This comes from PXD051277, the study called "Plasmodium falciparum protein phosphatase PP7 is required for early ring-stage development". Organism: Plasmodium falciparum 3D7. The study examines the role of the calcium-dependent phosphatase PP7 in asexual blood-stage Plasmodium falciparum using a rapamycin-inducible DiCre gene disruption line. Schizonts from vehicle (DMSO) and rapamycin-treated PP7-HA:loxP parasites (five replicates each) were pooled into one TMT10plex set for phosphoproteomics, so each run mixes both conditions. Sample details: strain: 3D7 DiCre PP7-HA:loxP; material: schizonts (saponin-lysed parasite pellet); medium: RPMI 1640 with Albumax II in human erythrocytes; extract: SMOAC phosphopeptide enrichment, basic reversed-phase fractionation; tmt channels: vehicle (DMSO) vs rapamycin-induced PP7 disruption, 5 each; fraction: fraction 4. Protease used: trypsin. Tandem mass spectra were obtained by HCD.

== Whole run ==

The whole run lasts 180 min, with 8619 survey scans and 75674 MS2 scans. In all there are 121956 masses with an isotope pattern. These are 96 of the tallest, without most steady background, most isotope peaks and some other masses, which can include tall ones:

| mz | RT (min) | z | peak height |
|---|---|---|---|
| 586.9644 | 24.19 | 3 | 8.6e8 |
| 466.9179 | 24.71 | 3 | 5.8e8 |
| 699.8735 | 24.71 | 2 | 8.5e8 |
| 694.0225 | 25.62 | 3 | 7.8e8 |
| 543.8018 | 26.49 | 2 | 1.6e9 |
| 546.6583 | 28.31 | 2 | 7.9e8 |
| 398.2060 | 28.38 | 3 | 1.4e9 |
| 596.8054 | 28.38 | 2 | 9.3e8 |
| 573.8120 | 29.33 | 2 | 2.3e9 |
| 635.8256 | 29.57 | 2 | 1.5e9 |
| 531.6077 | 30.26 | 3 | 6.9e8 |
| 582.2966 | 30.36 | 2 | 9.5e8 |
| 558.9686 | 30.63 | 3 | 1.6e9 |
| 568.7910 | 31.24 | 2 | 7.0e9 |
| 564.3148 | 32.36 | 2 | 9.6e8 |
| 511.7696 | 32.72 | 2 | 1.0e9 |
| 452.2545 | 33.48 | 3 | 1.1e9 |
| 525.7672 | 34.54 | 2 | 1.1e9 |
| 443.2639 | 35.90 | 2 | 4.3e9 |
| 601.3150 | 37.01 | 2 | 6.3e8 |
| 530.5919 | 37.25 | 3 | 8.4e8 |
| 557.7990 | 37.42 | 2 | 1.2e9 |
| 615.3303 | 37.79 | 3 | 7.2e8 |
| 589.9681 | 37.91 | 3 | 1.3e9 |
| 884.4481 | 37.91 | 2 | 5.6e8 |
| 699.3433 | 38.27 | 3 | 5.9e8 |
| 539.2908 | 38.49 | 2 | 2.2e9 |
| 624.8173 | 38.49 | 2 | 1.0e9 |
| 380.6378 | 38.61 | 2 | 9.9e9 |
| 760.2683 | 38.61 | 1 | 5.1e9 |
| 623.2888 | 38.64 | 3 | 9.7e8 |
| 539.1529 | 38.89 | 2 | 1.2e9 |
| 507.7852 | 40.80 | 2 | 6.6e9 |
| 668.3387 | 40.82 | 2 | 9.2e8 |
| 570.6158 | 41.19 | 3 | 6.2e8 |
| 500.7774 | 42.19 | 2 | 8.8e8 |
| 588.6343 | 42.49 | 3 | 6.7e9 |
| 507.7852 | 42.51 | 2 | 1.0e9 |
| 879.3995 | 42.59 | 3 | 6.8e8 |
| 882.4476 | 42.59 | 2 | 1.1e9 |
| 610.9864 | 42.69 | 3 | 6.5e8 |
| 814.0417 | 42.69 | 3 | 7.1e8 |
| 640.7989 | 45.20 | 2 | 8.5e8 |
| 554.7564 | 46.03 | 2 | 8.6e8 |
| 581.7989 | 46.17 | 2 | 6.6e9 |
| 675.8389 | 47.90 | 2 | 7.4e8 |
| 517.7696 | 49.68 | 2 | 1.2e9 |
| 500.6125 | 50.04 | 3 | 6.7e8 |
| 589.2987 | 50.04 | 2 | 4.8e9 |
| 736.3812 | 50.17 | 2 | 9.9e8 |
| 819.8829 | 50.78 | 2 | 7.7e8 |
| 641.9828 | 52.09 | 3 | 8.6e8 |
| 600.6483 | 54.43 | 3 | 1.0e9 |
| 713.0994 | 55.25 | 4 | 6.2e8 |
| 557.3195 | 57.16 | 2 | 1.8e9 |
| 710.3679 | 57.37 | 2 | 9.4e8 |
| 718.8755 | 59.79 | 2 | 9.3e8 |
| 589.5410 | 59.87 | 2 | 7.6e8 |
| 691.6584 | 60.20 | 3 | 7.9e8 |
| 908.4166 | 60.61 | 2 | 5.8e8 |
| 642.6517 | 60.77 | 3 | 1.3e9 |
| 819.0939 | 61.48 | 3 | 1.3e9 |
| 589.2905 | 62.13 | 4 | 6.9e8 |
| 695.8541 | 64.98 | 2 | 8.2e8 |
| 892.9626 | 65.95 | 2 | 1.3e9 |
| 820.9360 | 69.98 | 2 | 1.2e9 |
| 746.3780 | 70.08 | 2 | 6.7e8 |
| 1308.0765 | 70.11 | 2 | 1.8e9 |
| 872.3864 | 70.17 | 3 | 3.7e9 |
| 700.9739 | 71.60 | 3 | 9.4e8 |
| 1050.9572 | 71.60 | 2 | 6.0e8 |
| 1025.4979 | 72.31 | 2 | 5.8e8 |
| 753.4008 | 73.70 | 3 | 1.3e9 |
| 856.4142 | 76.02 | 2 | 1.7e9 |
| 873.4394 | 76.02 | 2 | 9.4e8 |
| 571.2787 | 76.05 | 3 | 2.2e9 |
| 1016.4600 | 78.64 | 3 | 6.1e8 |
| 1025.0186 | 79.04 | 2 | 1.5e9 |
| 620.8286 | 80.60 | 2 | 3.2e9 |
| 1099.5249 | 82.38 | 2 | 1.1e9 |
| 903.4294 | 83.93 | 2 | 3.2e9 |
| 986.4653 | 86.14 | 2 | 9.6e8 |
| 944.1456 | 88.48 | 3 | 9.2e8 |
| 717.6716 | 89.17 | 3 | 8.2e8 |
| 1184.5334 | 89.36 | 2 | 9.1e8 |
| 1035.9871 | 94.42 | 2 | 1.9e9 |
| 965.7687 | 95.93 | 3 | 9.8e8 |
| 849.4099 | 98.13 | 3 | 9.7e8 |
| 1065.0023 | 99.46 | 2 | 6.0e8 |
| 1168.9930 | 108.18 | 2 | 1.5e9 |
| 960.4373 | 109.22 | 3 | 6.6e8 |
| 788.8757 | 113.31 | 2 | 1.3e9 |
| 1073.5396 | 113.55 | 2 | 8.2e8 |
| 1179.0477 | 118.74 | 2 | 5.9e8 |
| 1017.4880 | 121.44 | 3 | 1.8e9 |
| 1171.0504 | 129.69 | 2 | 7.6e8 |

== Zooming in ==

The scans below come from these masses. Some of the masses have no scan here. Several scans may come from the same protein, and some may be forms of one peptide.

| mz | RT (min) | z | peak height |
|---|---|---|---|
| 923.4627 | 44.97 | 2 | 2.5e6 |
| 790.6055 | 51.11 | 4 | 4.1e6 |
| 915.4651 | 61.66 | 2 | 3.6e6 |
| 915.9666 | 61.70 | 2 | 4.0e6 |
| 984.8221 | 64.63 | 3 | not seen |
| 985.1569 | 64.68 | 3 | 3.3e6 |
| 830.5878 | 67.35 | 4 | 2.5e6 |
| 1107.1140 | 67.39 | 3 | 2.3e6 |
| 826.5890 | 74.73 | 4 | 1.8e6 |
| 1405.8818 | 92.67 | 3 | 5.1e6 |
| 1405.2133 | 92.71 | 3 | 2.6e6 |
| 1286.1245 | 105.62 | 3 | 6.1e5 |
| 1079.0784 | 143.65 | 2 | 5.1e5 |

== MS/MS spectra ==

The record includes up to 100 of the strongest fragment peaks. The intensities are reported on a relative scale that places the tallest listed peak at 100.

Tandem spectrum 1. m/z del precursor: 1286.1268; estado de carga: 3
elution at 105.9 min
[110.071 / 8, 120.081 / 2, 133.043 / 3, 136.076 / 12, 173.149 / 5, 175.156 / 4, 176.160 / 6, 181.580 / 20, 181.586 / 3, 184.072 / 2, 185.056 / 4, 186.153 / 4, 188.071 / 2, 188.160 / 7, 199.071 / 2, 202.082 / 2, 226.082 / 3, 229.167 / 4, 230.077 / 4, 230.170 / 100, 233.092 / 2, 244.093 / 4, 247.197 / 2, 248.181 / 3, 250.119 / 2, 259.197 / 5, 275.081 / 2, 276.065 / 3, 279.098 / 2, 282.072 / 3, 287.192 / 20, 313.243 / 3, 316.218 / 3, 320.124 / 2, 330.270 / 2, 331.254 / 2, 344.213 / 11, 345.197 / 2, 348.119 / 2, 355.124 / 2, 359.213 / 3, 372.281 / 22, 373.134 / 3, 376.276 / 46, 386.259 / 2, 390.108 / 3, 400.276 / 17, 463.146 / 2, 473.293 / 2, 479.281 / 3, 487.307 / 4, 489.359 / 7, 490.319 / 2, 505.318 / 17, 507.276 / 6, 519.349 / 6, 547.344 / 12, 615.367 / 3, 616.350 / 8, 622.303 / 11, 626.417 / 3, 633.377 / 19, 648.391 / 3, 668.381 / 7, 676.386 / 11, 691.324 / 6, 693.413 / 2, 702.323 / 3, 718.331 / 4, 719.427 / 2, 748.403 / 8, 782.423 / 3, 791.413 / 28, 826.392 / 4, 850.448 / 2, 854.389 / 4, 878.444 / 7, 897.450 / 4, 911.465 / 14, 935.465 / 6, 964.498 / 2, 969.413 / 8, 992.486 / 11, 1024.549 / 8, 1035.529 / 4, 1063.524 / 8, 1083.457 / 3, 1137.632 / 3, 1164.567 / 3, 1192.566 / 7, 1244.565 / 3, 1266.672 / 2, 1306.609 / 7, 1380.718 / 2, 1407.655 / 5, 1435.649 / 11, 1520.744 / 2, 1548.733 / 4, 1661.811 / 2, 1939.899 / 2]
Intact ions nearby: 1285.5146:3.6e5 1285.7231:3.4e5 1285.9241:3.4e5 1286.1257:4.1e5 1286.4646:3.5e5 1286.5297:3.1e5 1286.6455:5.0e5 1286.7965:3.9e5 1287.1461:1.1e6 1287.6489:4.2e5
Annotated peaks: 376.28 [y1+ +K(+229.16)] | 505.32 [y2+ +E] | 668.38 [y3+ +Y] | 782.42 [y4+ +N] | 897.45 [y5+ +D] | 344.21 [b1+ +(+229.16)-N] | 507.28 [b2+ +Y] | 622.30 [b3+ +D] | 487.31 [y2-H2O+] | 1244.57 [y8-H3PO4+] | 691.32 [b4-H3PO4+] | 854.39 [b5-H3PO4+] | 969.41 [b6-H3PO4+] | 1083.46 [b7-H3PO4+] | 316.22 [a1+] | 479.28 [a2+] | 390.11 [int. DNC(+57.02)] | 133.04 [imm(C(cam))] | 136.08 [imm(Y)] | 230.17 [whole tag]
Plausible peptides:
  (+229.16)-NYDS(+79.97)YDNC(+57.02)DNYDNC(+57.02)DNYDS(+79.97)YDNYEK(+229.16)	fair
  (+229.16)-NYDS(+79.97)YDNC(+57.02)DNYDNC(+57.02)DNY(+79.97)DSYDNYEK(+229.16)	speculative
  (+229.16)-NYDS(+79.97)YDNC(+57.02)DNY(+79.97)DNC(+57.02)DNYDSYDNYEK(+229.16)	speculative
From: Uncharacterized protein (PF3D7_0914100, C0H536)

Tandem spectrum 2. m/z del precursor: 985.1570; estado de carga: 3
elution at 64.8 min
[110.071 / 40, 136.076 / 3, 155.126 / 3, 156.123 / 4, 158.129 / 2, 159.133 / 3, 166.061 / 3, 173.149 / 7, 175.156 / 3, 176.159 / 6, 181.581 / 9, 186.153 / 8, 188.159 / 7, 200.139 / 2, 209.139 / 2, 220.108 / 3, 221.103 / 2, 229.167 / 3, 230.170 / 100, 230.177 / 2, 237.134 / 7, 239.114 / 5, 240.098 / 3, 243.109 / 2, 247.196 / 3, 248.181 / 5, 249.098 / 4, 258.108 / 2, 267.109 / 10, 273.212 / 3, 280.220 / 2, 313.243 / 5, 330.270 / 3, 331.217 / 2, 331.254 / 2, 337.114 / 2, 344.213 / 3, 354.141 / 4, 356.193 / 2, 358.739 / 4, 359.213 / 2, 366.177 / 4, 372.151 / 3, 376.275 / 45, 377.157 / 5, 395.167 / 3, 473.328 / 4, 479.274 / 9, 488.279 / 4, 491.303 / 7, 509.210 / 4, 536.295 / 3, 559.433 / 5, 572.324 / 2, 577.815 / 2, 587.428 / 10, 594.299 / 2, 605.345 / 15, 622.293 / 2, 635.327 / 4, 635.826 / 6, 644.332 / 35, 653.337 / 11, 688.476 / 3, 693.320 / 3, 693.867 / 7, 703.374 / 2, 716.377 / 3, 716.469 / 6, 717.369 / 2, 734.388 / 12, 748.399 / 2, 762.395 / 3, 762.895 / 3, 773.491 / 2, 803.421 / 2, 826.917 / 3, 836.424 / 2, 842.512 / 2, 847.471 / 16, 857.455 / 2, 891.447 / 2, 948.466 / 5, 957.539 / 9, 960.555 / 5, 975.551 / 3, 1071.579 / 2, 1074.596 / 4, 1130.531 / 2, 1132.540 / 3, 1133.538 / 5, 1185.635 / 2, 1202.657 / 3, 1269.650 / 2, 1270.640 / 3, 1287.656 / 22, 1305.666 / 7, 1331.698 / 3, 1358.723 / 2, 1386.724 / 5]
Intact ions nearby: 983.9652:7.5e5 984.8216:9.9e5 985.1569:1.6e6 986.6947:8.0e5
Annotated peaks: 376.28 [y1+ +K(+229.16)] | 491.30 [y2+ +D] | 605.35 [y3+ +N] | 734.39 [y4+ +E] | 847.47 [y5+ +L] | 960.56 [y6+ +I] | 1074.60 [y7+ +N] | 1202.66 [y8+ +Q] | 1331.70 [y9+ +E] | 587.43 [b1+ +(+229.16)-K(+229.16)] | 716.47 [b2+ +E] | 358.74 [b2++] | 773.49 [b3+ +G] | 693.32 [b8++] | 716.38 [y4-H2O+] | 1185.64 [y8-NH3+] | 842.51 [b4-H3PO4+] | 957.54 [b5-H3PO4+] | 479.27 [b5-H3PO4++] | 1071.58 [b6-H3PO4+] | 536.30 [b6-H3PO4++] | 1287.66 [b8-H3PO4+] | 644.33 [b8-H3PO4++] | 1386.72 [b9-H3PO4+] | 693.87 [b9-H3PO4++] | 762.40 [b10-H3PO4++] | 826.92 [b11-H3PO4++] | 559.43 [a1+] | 688.48 [a2+] | 209.14 [int. VH-CO] | 237.13 [int. VH] | 239.11 [int. HE-CO] | 240.10 [int. EQ-H2O] | 243.11 [int. QN] | 249.10 [int. HE-H2O] | 258.11 [int. EQ] | 267.11 [int. HE] | 354.14 [int. EQN-H2O] | 356.19 [int. QNI] | 366.18 [int. VHE] | 372.15 [int. EQN] | 377.16 [int. HEQ-H2O] | 395.17 [int. HEQ] | 509.21 [int. HEQN] | 110.07 [imm(H)] | 230.17 [whole tag] | 762.90 [b10-H3PO4++ isotope]
Plausible peptides:
  (+229.16)-K(+229.16)EGS(+79.97)DNTDVHEQNILENDK(+229.16) isolated at M+1	good
  (+229.16)-K(+229.16)EGSDNT(+79.97)DVHEQNILENDK(+229.16) isolated at M+1	speculative
From: GTPase-activating protein, putative (PF3D7_0907200, Q8I379)

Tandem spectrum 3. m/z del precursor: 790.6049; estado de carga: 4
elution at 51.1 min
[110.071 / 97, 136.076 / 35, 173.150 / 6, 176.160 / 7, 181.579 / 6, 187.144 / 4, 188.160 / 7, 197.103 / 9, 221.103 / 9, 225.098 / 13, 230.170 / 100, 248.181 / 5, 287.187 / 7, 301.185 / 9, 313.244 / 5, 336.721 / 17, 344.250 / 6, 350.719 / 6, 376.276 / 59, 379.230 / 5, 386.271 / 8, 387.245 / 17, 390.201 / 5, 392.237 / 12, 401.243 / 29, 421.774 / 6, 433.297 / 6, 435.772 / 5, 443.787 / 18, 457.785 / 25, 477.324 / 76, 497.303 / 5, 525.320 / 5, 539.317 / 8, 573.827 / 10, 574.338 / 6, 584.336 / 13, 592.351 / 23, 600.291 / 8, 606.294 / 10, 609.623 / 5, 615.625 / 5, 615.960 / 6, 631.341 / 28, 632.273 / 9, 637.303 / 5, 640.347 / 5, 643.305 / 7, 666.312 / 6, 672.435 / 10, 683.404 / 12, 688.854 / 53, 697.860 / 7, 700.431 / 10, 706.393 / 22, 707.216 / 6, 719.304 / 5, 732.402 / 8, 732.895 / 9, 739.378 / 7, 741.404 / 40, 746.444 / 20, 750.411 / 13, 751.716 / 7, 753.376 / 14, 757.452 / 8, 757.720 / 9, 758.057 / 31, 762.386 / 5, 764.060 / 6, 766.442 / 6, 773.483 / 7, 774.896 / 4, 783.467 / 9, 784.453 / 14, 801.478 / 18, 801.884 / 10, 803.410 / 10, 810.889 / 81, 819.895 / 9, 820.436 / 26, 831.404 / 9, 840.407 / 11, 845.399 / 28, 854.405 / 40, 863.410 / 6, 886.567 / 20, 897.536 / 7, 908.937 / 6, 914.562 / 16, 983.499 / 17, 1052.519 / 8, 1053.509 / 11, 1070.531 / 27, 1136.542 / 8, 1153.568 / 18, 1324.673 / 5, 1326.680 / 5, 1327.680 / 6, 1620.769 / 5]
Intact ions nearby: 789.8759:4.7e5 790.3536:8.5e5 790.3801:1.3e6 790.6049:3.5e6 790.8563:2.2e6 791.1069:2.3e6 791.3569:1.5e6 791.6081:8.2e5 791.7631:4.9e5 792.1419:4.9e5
Annotated peaks: 376.28 [y1+ +K(+229.16)] | 477.32 [y2+ +T] | 592.35 [y3+ +D] | 706.39 [y4+ +N] | 820.44 [y5+ +N] | 983.50 [y6+ +Y] | 1070.53 [y7+ +S] | 386.27 [b1+ +(+229.16)-R] | 301.19 [b3++ +QS] | 700.43 [b4+ +V] | 350.72 [b4++] | 801.48 [b5+ +T] | 401.24 [b5++] | 914.56 [b6+ +I] | 457.79 [b6++] | 539.32 [b7++ +Y] | 574.34 [y3-H2O+] | 803.41 [y5-NH3+] | 1052.52 [y7-H2O+] | 1053.51 [y7-NH3+] | 1153.57 [y8-CH4SO+] | 497.30 [b2-NH3+] | 584.34 [b3-NH3+] | 683.40 [b4-NH3+] | 783.47 [b5-H2O+] | 784.45 [b5-NH3+] | 392.24 [b5-H2O++] | 897.54 [b6-NH3+] | 573.83 [b8-H3PO4++] | 631.34 [b9-H3PO4++] | 688.85 [b10-H3PO4++] | 753.38 [b11-H3PO4++] | 1620.77 [b12-H3PO4+] | 810.89 [b12-H3PO4++] | 854.41 [b13-H3PO4++] | 672.44 [a4+] | 773.48 [a5+] | 886.57 [a6+] | 197.10 [int. SH-CO] | 225.10 [int. SH] | 110.07 [imm(H)] | 136.08 [imm(Y)] | 230.17 [whole tag]
Plausible peptides:
  (+229.16)-RQSVTIYS(+79.97)DDEDSHM(+15.99)SYNNDTK(+229.16)	firm
From: Uncharacterized protein (PF3D7_0914100, C0H536)

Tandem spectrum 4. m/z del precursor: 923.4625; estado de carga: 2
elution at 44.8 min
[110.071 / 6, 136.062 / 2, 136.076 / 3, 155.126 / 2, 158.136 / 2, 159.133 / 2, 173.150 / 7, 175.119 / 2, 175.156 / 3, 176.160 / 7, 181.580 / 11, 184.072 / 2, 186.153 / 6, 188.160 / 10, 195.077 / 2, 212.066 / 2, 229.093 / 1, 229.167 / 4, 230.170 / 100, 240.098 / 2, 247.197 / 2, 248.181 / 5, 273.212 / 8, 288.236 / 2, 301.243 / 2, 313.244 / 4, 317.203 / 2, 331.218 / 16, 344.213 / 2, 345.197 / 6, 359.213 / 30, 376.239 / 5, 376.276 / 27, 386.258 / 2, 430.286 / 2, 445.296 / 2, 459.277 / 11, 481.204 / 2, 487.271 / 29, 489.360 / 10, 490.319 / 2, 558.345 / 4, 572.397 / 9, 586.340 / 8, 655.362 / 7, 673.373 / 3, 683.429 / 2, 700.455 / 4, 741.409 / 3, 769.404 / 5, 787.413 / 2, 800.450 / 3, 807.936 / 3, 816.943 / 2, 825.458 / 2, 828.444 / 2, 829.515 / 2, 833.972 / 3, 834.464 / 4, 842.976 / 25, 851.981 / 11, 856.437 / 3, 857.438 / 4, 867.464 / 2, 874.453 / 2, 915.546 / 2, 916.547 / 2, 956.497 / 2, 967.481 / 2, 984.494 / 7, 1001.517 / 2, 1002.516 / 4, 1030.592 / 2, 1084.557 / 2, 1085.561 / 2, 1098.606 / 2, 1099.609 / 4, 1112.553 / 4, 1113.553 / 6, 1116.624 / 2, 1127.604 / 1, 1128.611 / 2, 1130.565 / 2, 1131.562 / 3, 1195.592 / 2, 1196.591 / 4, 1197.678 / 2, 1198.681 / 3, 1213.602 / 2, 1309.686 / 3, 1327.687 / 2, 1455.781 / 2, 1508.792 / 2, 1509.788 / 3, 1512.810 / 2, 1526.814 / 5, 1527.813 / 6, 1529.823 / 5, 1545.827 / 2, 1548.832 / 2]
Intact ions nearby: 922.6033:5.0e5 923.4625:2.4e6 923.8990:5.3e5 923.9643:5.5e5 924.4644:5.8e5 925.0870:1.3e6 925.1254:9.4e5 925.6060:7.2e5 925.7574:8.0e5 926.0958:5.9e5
Annotated peaks: 376.28 [y1+ +K(+229.16)] | 489.36 [y2+ +L] | 359.21 [b1+ +(+229.16)-E] | 487.27 [b2+ +Q] | 586.34 [b3+ +V] | 673.37 [b4+ +S] | 787.41 [b5+ +N] | 572.40 [y3-CH4SO+] | 700.46 [y4-CH4SO+] | 1196.59 [y8-CH4SO+] | 655.36 [b4-H2O+] | 769.40 [b5-H2O+] | 856.44 [b6-H3PO4+] | 984.49 [b7-H3PO4+] | 1112.55 [b8-H3PO4+] | 331.22 [a1+] | 459.28 [a2+] | 558.35 [a3+] | 230.17 [whole tag]
Plausible peptides:
  (+229.16)-EQVSNS(+79.97)QQM(+15.99)LK(+229.16)	firm
From: Uncharacterized protein (PF3D7_0914100, C0H536)

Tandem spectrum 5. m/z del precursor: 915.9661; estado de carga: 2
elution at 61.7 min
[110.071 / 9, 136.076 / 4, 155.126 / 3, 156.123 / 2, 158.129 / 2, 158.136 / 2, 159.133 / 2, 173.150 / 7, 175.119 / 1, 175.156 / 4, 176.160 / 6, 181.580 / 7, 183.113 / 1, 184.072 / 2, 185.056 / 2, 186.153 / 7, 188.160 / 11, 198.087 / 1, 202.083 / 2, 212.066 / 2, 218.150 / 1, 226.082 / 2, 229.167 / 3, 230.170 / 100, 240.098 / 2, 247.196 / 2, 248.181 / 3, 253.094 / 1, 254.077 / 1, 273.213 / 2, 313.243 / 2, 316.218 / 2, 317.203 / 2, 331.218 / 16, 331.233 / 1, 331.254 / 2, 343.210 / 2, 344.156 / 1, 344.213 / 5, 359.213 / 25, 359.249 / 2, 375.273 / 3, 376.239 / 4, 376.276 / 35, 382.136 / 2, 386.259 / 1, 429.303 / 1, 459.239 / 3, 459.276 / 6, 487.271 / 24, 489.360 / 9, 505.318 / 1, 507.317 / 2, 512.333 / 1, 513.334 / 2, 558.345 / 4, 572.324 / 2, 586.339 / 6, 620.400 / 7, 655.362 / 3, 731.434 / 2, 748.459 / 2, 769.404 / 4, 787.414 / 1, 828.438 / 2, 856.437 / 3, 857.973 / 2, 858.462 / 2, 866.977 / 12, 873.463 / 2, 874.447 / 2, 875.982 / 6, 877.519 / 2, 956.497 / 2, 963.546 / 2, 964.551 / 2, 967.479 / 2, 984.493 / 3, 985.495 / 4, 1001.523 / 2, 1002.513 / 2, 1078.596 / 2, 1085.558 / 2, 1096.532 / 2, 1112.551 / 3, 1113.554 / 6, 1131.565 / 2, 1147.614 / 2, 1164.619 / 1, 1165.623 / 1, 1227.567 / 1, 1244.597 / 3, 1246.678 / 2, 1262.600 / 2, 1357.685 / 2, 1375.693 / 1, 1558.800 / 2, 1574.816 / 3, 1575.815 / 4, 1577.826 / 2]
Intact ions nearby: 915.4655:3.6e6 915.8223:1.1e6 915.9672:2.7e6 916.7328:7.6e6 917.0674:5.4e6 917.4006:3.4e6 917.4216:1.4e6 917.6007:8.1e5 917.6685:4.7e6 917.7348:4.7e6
Annotated peaks: 376.28 [y1+ +K(+229.16)] | 489.36 [y2+ +L] | 620.40 [y3+ +M] | 748.46 [y4+ +Q] | 963.55 [y6+ +SQ] | 1244.60 [y8+ +S(+79.97)N] | 359.21 [b1+ +(+229.16)-E] | 487.27 [b2+ +Q] | 586.34 [b3+ +V] | 359.25 [y1-NH3+] | 731.43 [y4-NH3+] | 1227.57 [y8-NH3+] | 655.36 [b4-H3PO4+] | 769.40 [b5-H3PO4+] | 856.44 [b6-H3PO4+] | 984.49 [b7-H3PO4+] | 1112.55 [b8-H3PO4+] | 331.22 [a1+] | 459.28 [a2+] | 558.35 [a3+] | 344.16 [int. SQQ] | 230.17 [whole tag] | 964.55 [y6+ isotope] | 985.50 [b7-H3PO4+ isotope] | 1113.55 [b8-H3PO4+ isotope]
Plausible peptides:
  (+229.16)-EQVS(+79.97)NSQQMLK(+229.16) isolated at M+1	tentative
  (+229.16)-EQVSNS(+79.97)QQMLK(+229.16) isolated at M+1	tentative
From: Uncharacterized protein (PF3D7_0914100, C0H536)

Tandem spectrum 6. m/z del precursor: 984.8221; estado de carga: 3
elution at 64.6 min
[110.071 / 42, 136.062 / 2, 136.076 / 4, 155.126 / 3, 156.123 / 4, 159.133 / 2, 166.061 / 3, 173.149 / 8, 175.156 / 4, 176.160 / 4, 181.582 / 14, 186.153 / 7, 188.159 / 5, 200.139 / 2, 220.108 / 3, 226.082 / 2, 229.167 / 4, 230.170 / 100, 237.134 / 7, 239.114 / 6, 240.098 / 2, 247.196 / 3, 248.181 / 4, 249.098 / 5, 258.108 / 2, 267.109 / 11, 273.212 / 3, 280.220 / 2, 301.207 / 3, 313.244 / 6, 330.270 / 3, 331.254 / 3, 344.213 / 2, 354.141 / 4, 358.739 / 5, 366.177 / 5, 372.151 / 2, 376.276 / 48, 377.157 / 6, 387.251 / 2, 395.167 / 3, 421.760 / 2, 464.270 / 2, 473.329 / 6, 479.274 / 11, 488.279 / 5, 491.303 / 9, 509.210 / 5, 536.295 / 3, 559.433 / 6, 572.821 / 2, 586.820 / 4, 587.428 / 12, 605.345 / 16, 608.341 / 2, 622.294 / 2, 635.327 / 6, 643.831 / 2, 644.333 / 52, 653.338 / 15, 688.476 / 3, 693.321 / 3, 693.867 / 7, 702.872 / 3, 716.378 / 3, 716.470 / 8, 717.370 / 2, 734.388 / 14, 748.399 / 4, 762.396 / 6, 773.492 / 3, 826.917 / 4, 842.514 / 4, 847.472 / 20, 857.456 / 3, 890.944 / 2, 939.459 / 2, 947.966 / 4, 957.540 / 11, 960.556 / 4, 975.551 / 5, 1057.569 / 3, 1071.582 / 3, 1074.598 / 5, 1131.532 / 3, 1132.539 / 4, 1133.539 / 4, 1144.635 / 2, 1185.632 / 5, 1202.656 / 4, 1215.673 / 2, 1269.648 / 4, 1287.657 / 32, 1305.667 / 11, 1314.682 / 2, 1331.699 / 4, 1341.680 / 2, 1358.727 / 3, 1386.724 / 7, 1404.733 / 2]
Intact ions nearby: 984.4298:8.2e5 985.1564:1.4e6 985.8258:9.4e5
Annotated peaks: 376.28 [y1+ +K(+229.16)] | 491.30 [y2+ +D] | 605.35 [y3+ +N] | 734.39 [y4+ +E] | 847.47 [y5+ +L] | 960.56 [y6+ +I] | 1074.60 [y7+ +N] | 1202.66 [y8+ +Q] | 1331.70 [y9+ +E] | 587.43 [b1+ +(+229.16)-K(+229.16)] | 716.47 [b2+ +E] | 358.74 [b2++] | 773.49 [b3+ +G] | 387.25 [b3++] | 693.32 [b8++] | 716.38 [y4-H2O+] | 1057.57 [y7-NH3+] | 1185.63 [y8-NH3+] | 1314.68 [y9-NH3+] | 842.51 [b4-H3PO4+] | 421.76 [b4-H3PO4++] | 957.54 [b5-H3PO4+] | 479.27 [b5-H3PO4++] | 1071.58 [b6-H3PO4+] | 536.30 [b6-H3PO4++] | 586.82 [b7-H3PO4++] | 1287.66 [b8-H3PO4+] | 644.33 [b8-H3PO4++] | 1386.72 [b9-H3PO4+] | 693.87 [b9-H3PO4++] | 762.40 [b10-H3PO4++] | 826.92 [b11-H3PO4++] | 890.94 [b12-H3PO4++] | 947.97 [b13-H3PO4++] | 559.43 [a1+] | 688.48 [a2+] | 237.13 [int. VH] | 239.11 [int. HE-CO] | 240.10 [int. EQ-H2O] | 249.10 [int. HE-H2O] | 258.11 [int. EQ] | 267.11 [int. HE] | 354.14 [int. EQN-H2O] | 366.18 [int. VHE] | 372.15 [int. EQN] | 377.16 [int. HEQ-H2O] | 395.17 [int. HEQ] | 509.21 [int. HEQN] | 110.07 [imm(H)] | 230.17 [whole tag]
Plausible peptides:
  (+229.16)-K(+229.16)EGS(+79.97)DNTDVHEQNILENDK(+229.16)	good
From: GTPase-activating protein, putative (PF3D7_0907200, Q8I379)

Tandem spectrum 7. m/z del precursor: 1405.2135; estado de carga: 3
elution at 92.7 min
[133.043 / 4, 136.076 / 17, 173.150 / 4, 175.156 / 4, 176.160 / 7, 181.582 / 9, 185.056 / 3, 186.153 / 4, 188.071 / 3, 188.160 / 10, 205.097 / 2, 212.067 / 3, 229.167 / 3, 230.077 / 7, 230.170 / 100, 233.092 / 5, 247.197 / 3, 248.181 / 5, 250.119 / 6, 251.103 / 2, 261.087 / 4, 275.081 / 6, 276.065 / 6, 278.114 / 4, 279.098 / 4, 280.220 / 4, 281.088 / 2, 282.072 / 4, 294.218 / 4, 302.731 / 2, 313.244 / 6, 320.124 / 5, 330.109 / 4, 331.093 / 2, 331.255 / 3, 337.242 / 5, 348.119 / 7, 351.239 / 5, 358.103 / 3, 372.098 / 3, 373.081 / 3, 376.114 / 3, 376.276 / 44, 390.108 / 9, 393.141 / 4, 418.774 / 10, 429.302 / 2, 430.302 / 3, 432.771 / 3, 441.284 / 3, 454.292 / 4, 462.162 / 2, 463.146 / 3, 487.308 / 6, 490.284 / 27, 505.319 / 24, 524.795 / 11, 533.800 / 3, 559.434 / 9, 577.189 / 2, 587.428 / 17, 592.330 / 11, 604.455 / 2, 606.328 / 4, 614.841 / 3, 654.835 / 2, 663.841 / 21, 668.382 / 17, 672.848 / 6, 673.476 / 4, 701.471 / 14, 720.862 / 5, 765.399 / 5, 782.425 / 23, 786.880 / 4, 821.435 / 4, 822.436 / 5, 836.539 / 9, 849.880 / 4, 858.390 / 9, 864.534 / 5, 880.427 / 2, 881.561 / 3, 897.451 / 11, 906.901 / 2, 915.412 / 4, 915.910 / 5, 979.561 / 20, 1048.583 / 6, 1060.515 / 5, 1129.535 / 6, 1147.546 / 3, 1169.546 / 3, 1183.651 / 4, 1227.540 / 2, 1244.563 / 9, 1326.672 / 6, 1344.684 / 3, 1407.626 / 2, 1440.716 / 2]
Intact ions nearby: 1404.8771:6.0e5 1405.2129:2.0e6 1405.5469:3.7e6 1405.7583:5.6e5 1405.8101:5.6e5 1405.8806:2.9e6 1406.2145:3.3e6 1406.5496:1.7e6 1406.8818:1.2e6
Annotated peaks: 376.28 [y1+ +K(+229.16)] | 505.32 [y2+ +E] | 668.38 [y3+ +Y] | 782.43 [y4+ +N] | 897.45 [y5+ +D] | 1060.52 [y6+ +Y] | 587.43 [b1+ +(+229.16)-K(+229.16)] | 294.22 [b1++] | 701.47 [b2+ +N] | 351.24 [b2++] | 864.53 [b3+ +Y] | 432.77 [b3++] | 979.56 [b4+ +D] | 490.28 [b4++] | 487.31 [y2-H2O+] | 765.40 [y4-NH3+] | 880.43 [y5-NH3+] | 1244.56 [y8-H3PO4+] | 1048.58 [b5-H3PO4+] | 1129.54 [b5-NH3+] | 524.80 [b5-H3PO4++] | 606.33 [b6-H3PO4++] | 1326.67 [b7-H3PO4+] | 1407.63 [b7-NH3+] | 663.84 [b7-H3PO4++] | 1440.72 [b8-H3PO4+] | 720.86 [b8-H3PO4++] | 858.39 [b10-H3PO4++] | 915.41 [b11-H3PO4++] | 559.43 [a1+] | 673.48 [a2+] | 836.54 [a3+] | 230.08 [int. DN] | 250.12 [int. NY-CO] | 251.10 [int. YD-CO] | 275.08 [int. NC(+57.02)] | 276.07 [int. C(+57.02)D] | 278.11 [int. NY] | 279.10 [int. YD] | 390.11 [int. DNC(+57.02)] | 393.14 [int. NYD] | 133.04 [imm(C(cam))] | 136.08 [imm(Y)] | 230.17 [whole tag] | 915.91 [b11-H3PO4++ isotope]
Plausible peptides:
  (+229.16)-K(+229.16)NYDS(+79.97)YDNC(+57.02)DNYDNC(+57.02)DNYDS(+79.97)YDNYEK(+229.16)	good
From: Uncharacterized protein (PF3D7_0914100, C0H536)

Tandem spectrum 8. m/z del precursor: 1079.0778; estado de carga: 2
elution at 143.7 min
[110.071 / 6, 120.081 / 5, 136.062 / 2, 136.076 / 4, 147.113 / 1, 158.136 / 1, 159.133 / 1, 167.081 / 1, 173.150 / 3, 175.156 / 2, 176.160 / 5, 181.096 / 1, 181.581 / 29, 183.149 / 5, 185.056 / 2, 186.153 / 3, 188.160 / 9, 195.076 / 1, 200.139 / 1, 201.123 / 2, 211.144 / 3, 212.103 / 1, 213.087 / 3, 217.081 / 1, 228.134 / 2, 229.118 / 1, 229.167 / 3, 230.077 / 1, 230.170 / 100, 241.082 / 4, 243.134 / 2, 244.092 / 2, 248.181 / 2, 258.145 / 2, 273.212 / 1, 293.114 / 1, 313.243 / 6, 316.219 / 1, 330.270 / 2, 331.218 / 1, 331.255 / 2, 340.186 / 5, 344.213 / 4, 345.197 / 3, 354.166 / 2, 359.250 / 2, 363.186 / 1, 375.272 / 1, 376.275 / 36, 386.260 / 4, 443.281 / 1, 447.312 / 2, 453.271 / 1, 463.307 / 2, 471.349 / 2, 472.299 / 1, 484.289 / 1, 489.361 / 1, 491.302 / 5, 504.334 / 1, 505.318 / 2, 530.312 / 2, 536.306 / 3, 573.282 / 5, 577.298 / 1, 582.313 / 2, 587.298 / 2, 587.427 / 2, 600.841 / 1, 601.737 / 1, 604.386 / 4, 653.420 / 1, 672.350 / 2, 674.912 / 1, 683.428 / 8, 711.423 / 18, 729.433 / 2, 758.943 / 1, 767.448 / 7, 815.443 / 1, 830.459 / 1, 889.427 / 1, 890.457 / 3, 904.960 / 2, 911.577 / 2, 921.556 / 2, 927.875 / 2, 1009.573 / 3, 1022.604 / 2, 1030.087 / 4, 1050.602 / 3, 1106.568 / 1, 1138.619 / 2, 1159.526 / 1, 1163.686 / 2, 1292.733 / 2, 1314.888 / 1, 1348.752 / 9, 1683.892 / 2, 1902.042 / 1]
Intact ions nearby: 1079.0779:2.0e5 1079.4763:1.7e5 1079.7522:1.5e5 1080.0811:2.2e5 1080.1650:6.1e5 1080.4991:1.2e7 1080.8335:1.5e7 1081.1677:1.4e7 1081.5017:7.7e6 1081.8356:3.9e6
Annotated peaks: 376.28 [y1+ +K(+229.16)] | 491.30 [y2+ +D] | 604.39 [y3+ +L] | 767.45 [y4+ +Y] | 1009.57 [y6+ +LE] | 1138.62 [y7+ +E] | 1348.75 [y9+ +PL] | 359.25 [y1-NH3+] | 241.08 [b2-H3PO4+] | 354.17 [b3-H3PO4+] | 711.42 [b4-H3PO4+] | 889.43 [b5-NH3+] | 921.56 [b6-H3PO4+] | 1050.60 [b7-H3PO4+] | 1163.69 [b8-H3PO4+] | 1292.73 [b9-H3PO4+] | 1683.89 [b12-H3PO4+] | 1030.09 [p-H3PO4++] | 340.19 [int. PLE] | 453.27 [int. PLEL] | 582.31 [int. PLELE] | 136.08 [imm(Y)] | 230.17 [whole tag]
Plausible peptides:
  (+42.01)-S(+79.97)ELK(+229.16)PLELEYLDK(+229.16)	firm
From: GTPase-activating protein, putative (PF3D7_0907200, Q8I379)

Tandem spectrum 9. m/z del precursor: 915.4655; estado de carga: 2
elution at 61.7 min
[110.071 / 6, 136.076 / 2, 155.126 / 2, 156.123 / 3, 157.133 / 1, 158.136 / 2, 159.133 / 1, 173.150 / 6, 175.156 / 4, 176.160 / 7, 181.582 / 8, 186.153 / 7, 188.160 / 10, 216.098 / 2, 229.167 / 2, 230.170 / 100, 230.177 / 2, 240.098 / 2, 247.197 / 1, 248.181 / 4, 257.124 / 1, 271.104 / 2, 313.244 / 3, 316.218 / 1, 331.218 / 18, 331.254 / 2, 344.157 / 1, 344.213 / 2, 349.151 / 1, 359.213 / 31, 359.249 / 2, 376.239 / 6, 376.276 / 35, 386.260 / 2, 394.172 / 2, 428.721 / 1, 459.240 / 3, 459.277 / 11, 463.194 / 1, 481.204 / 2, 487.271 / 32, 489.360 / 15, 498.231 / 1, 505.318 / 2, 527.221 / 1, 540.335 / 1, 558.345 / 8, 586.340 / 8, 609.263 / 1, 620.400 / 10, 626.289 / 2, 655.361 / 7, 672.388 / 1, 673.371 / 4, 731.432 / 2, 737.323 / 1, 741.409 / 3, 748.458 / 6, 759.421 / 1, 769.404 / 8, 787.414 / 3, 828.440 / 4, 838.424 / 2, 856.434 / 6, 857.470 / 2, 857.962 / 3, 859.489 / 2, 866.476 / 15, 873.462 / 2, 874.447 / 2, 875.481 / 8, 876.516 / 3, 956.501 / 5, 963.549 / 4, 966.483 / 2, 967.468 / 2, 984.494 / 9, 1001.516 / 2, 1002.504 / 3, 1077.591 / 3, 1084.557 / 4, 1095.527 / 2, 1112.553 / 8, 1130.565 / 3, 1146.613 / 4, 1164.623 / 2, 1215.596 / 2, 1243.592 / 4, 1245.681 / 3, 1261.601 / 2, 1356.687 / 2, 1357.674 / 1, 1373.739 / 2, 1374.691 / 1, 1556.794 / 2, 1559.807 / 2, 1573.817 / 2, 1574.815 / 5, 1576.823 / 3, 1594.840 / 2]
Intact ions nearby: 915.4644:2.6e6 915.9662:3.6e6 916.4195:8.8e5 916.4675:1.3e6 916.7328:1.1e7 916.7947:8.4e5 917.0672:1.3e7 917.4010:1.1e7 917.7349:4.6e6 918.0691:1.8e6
Relative to scan 4, the neutral mass is about 15.99 Da lighter. Shared peaks include scan 4's b1+, b2+, b3+, y1+ and y2+.
Annotated peaks: 376.28 [y1+ +K(+229.16)] | 489.36 [y2+ +L] | 620.40 [y3+ +M] | 748.46 [y4+ +Q] | 876.52 [y5+ +Q] | 963.55 [y6+ +S] | 1077.59 [y7+ +N] | 359.21 [b1+ +(+229.16)-E] | 487.27 [b2+ +Q] | 586.34 [b3+ +V] | 359.25 [y1-NH3+] | 731.43 [y4-NH3+] | 859.49 [y5-NH3+] | 1146.61 [y8-H3PO4+] | 1245.68 [y9-H3PO4+] | 1373.74 [y10-H3PO4+] | 655.36 [b4-H3PO4+] | 769.40 [b5-H3PO4+] | 856.43 [b6-H3PO4+] | 984.49 [b7-H3PO4+] | 1112.55 [b8-H3PO4+] | 1243.59 [b9-H3PO4+] | 1356.69 [b10-H3PO4+] | 331.22 [a1+] | 459.28 [a2+] | 558.35 [a3+] | 866.48 [p-H3PO4++] | 216.10 [int. SQ] | 257.12 [int. QQ] | 344.16 [int. SQQ] | 230.17 [whole tag]
Plausible peptides:
  (+229.16)-EQVS(+79.97)NSQQMLK(+229.16)	tentative
  (+229.16)-EQVSNS(+79.97)QQMLK(+229.16)	speculative
From: Uncharacterized protein (PF3D7_0914100, C0H536)

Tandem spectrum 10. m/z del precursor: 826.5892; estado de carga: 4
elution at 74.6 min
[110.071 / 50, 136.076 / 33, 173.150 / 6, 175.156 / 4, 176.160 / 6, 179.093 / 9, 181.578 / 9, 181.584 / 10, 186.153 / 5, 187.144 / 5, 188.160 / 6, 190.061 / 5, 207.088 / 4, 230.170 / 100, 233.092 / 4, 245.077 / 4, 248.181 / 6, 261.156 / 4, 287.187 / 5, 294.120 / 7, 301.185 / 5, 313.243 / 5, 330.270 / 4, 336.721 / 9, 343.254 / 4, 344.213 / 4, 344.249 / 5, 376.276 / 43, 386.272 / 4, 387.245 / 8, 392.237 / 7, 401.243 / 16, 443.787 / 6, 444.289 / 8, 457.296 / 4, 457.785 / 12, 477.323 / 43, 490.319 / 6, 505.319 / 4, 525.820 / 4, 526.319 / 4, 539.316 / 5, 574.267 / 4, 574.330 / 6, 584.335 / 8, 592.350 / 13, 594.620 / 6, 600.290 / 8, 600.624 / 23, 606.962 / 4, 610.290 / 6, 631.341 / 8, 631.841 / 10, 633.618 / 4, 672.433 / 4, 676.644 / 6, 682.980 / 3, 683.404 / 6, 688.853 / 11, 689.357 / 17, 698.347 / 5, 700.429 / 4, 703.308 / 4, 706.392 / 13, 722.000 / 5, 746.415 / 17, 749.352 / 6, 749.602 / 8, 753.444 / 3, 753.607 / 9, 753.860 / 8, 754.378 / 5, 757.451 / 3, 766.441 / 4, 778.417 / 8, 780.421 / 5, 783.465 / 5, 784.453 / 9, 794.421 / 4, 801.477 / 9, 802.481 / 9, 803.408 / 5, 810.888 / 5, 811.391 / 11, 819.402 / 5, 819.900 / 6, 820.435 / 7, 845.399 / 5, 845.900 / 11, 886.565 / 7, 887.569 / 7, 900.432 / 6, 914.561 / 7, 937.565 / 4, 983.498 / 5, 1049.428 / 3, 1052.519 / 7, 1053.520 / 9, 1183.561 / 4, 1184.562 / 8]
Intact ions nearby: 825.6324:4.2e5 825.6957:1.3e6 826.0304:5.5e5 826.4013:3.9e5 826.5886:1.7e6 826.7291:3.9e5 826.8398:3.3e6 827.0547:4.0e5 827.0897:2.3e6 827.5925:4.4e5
Relative to scan 3, the neutral mass is about 143.94 Da heavier. Shared peaks include scan 3's b6++, b7++, y1+, y2+, y3+, y4+, y5+ and y6+.
Annotated peaks: 376.28 [y1+ +K(+229.16)] | 477.32 [y2+ +T] | 592.35 [y3+ +D] | 706.39 [y4+ +N] | 820.44 [y5+ +N] | 983.50 [y6+ +Y] | 386.27 [b1+ +(+229.16)-R] | 301.19 [b3++ +QS] | 700.43 [b4+ +V] | 801.48 [b5+ +T] | 401.24 [b5++] | 914.56 [b6+ +I] | 457.79 [b6++] | 539.32 [b7++ +Y] | 803.41 [y5-NH3+] | 1052.52 [y7-H3PO4+] | 1183.56 [y8-H3PO4+] | 584.34 [b3-NH3+] | 683.40 [b4-NH3+] | 783.47 [b5-H2O+] | 784.45 [b5-NH3+] | 392.24 [b5-H2O++] | 631.34 [b9-H3PO4++] | 688.85 [b10-H3PO4++] | 810.89 [b12-H3PO4++] | 672.43 [a4+] | 886.57 [a6+] | 245.08 [int. DE] | 110.07 [imm(H)] | 136.08 [imm(Y)] | 230.17 [whole tag] | 631.84 [b9-H3PO4++ isotope] | 689.36 [b10-H3PO4++ isotope] | 802.48 [b5+ isotope] | 887.57 [a6+ isotope] | 1053.52 [y7-H3PO4+ isotope]
Plausible peptides:
  (+229.16)-RQSVTIYS(+79.97)DDEDS(+79.97)HMS(+79.97)YNNDTK(+229.16)	firm
From: Uncharacterized protein (PF3D7_0914100, C0H536)

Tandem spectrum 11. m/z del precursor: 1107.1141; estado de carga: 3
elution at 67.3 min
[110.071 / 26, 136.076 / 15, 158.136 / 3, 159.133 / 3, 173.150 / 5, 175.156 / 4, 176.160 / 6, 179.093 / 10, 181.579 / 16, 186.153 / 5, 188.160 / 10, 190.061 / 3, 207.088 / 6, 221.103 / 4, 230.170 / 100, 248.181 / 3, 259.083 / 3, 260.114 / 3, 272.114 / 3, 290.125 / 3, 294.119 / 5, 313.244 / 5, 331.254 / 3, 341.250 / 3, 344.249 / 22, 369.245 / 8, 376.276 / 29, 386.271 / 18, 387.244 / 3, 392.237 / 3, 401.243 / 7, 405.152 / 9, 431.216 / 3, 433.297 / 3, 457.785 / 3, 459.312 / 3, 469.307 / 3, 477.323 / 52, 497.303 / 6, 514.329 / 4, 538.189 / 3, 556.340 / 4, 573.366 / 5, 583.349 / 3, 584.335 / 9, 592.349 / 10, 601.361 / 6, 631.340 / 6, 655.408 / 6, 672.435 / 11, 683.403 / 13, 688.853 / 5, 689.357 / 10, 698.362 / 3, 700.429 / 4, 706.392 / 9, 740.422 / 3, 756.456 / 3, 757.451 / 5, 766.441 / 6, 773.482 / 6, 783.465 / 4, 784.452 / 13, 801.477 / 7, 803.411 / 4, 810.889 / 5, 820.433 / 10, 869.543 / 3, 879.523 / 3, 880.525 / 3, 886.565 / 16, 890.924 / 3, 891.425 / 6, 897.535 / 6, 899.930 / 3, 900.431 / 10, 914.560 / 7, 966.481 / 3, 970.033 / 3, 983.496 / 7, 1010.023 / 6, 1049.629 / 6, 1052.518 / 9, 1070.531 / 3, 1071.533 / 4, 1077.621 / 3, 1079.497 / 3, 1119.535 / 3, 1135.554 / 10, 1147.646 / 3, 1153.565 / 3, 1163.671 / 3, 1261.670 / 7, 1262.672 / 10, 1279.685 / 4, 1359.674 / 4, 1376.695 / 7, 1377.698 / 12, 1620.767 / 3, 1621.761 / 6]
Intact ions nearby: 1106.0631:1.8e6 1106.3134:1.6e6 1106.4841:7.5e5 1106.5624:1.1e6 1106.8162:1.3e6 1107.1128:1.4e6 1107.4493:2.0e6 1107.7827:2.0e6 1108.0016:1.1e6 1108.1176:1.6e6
Against scan 3, the neutral mass is about 159.93 Da heavier. The peaks in common include scan 3's b6+, b6++, y1+, y2+, y3+, y4+, y5+ and y6+.
Annotated peaks: 376.28 [y1+ +K(+229.16)] | 477.32 [y2+ +T] | 592.35 [y3+ +D] | 706.39 [y4+ +N] | 820.43 [y5+ +N] | 983.50 [y6+ +Y] | 386.27 [b1+ +(+229.16)-R] | 514.33 [b2+ +Q] | 601.36 [b3+ +S] | 700.43 [b4+ +V] | 801.48 [b5+ +T] | 401.24 [b5++] | 914.56 [b6+ +I] | 457.79 [b6++] | 1077.62 [b7+ +Y] | 459.31 [y2-H2O+] | 803.41 [y5-NH3+] | 966.48 [y6-NH3+] | 1052.52 [y7-H3PO4+] | 497.30 [b2-NH3+] | 583.35 [b3-H2O+] | 584.34 [b3-NH3+] | 683.40 [b4-NH3+] | 783.47 [b5-H2O+] | 784.45 [b5-NH3+] | 392.24 [b5-H2O++] | 897.54 [b6-NH3+] | 1261.67 [b9-H3PO4+] | 631.34 [b9-H3PO4++] | 1376.70 [b10-H3PO4+] | 688.85 [b10-H3PO4++] | 1620.77 [b12-H3PO4+] | 810.89 [b12-H3PO4++] | 573.37 [a3+] | 672.44 [a4+] | 773.48 [a5+] | 886.57 [a6+] | 1049.63 [a7+] | 110.07 [imm(H)] | 136.08 [imm(Y)] | 230.17 [whole tag] | 1262.67 [b9-H3PO4+ isotope] | 1621.76 [b12-H3PO4+ isotope]
Plausible peptides:
  (+229.16)-RQSVTIYS(+79.97)DDEDS(+79.97)HM(+15.99)S(+79.97)YNNDTK(+229.16)	good
From: Uncharacterized protein (PF3D7_0914100, C0H536)

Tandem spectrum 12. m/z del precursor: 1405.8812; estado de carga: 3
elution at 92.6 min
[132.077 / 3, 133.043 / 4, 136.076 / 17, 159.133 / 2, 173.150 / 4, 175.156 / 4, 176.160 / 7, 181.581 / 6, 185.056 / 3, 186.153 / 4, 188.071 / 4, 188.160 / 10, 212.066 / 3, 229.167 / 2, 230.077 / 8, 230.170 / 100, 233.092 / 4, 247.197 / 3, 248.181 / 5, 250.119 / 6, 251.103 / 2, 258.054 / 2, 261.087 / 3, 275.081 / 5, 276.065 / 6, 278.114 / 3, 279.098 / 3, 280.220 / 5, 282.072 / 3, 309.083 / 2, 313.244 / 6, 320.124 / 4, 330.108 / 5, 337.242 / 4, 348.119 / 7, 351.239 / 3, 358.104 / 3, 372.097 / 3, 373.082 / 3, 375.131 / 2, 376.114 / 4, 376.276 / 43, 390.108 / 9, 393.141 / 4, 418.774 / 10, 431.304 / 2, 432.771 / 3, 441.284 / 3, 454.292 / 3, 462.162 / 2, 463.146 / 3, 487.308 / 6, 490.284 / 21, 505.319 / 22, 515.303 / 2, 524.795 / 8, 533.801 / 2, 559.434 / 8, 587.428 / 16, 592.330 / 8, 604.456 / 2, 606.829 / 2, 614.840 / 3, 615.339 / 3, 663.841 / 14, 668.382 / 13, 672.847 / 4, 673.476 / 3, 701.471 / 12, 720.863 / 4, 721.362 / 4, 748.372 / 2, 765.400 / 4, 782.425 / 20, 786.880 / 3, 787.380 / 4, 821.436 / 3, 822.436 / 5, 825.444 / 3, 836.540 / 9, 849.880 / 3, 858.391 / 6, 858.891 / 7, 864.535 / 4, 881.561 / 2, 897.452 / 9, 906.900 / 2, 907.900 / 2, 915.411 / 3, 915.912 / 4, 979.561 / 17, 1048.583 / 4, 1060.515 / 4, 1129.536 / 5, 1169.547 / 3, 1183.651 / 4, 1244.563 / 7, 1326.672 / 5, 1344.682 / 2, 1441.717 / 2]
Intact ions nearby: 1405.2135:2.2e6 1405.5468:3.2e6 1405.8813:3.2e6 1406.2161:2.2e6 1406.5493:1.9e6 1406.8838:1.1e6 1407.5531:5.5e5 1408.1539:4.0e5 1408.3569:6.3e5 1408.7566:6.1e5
Annotated peaks: 376.28 [y1+ +K(+229.16)] | 505.32 [y2+ +E] | 668.38 [y3+ +Y] | 782.43 [y4+ +N] | 897.45 [y5+ +D] | 1060.52 [y6+ +Y] | 587.43 [b1+ +(+229.16)-K(+229.16)] | 701.47 [b2+ +N] | 351.24 [b2++] | 864.54 [b3+ +Y] | 432.77 [b3++] | 979.56 [b4+ +D] | 490.28 [b4++] | 487.31 [y2-H2O+] | 765.40 [y4-NH3+] | 1244.56 [y8-H3PO4+] | 1048.58 [b5-H3PO4+] | 1129.54 [b5-NH3+] | 524.80 [b5-H3PO4++] | 1326.67 [b7-H3PO4+] | 663.84 [b7-H3PO4++] | 720.86 [b8-H3PO4++] | 858.39 [b10-H3PO4++] | 915.41 [b11-H3PO4++] | 559.43 [a1+] | 673.48 [a2+] | 836.54 [a3+] | 230.08 [int. DN] | 250.12 [int. NY-CO] | 251.10 [int. YD-CO] | 275.08 [int. NC(+57.02)] | 276.07 [int. C(+57.02)D] | 278.11 [int. NY] | 279.10 [int. YD] | 390.11 [int. DNC(+57.02)] | 393.14 [int. NYD] | 133.04 [imm(C(cam))] | 136.08 [imm(Y)] | 230.17 [whole tag] | 721.36 [b8-H3PO4++ isotope] | 858.89 [b10-H3PO4++ isotope] | 915.91 [b11-H3PO4++ isotope]
Plausible peptides:
  (+229.16)-K(+229.16)NYDS(+79.97)YDNC(+57.02)DNYDNC(+57.02)DNYDS(+79.97)YDNYEK(+229.16) isolated at M+2	firm
From: Uncharacterized protein (PF3D7_0914100, C0H536)

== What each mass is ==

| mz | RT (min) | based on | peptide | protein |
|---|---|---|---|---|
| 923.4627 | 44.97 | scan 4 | (+229.16)-EQVSNS(+79.97)QQM(+15.99)LK(+229.16) | Uncharacterized protein (C0H536) |
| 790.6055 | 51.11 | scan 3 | (+229.16)-RQSVTIYS(+79.97)DDEDSHM(+15.99)SYNNDTK(+229.16) | Uncharacterized protein (C0H536) |
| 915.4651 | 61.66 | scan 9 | (+229.16)-EQVS(+79.97)NSQQMLK(+229.16) (site uncertain) | Uncharacterized protein (C0H536) |
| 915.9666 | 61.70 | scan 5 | (+229.16)-EQVS(+79.97)NSQQMLK(+229.16) isolated at M+1 (site uncertain) | Uncharacterized protein (C0H536) |
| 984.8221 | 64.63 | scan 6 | (+229.16)-K(+229.16)EGS(+79.97)DNTDVHEQNILENDK(+229.16) | GTPase-activating protein, putative (Q8I379) |
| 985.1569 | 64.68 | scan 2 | (+229.16)-K(+229.16)EGS(+79.97)DNTDVHEQNILENDK(+229.16) isolated at M+1 (site uncertain) | GTPase-activating protein, putative (Q8I379) |
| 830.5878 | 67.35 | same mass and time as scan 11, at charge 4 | (+229.16)-RQSVTIYS(+79.97)DDEDS(+79.97)HM(+15.99)S(+79.97)YNNDTK(+229.16) | Uncharacterized protein (C0H536) |
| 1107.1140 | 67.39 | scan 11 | (+229.16)-RQSVTIYS(+79.97)DDEDS(+79.97)HM(+15.99)S(+79.97)YNNDTK(+229.16) | Uncharacterized protein (C0H536) |
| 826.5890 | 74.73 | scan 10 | (+229.16)-RQSVTIYS(+79.97)DDEDS(+79.97)HMS(+79.97)YNNDTK(+229.16) | Uncharacterized protein (C0H536) |
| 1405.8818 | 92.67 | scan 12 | (+229.16)-K(+229.16)NYDS(+79.97)YDNC(+57.02)DNYDNC(+57.02)DNYDS(+79.97)YDNYEK(+229.16) isolated at M+2 | Uncharacterized protein (C0H536) |
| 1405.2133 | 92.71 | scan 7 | (+229.16)-K(+229.16)NYDS(+79.97)YDNC(+57.02)DNYDNC(+57.02)DNYDS(+79.97)YDNYEK(+229.16) | Uncharacterized protein (C0H536) |
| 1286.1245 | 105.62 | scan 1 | (+229.16)-NYDS(+79.97)YDNC(+57.02)DNYDNC(+57.02)DNYDS(+79.97)YDNYEK(+229.16) (site uncertain) | Uncharacterized protein (C0H536) |
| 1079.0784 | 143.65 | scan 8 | (+42.01)-S(+79.97)ELK(+229.16)PLELEYLDK(+229.16) | GTPase-activating protein, putative (Q8I379) |

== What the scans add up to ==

- Scans 1, 3, 4, 5, 7, 9, 10, 11 and 12: 4 peptides of Uncharacterized protein (PF3D7_0914100, C0H536). These scans cover residues 875-885, 972-997 and 1117-1138 of its 1166 residues.
- Scans 2, 6 and 8: 2 peptides of GTPase-activating protein, putative (PF3D7_0907200, Q8I379). These scans cover residues 2-14 and 43-61 of its 1133 residues.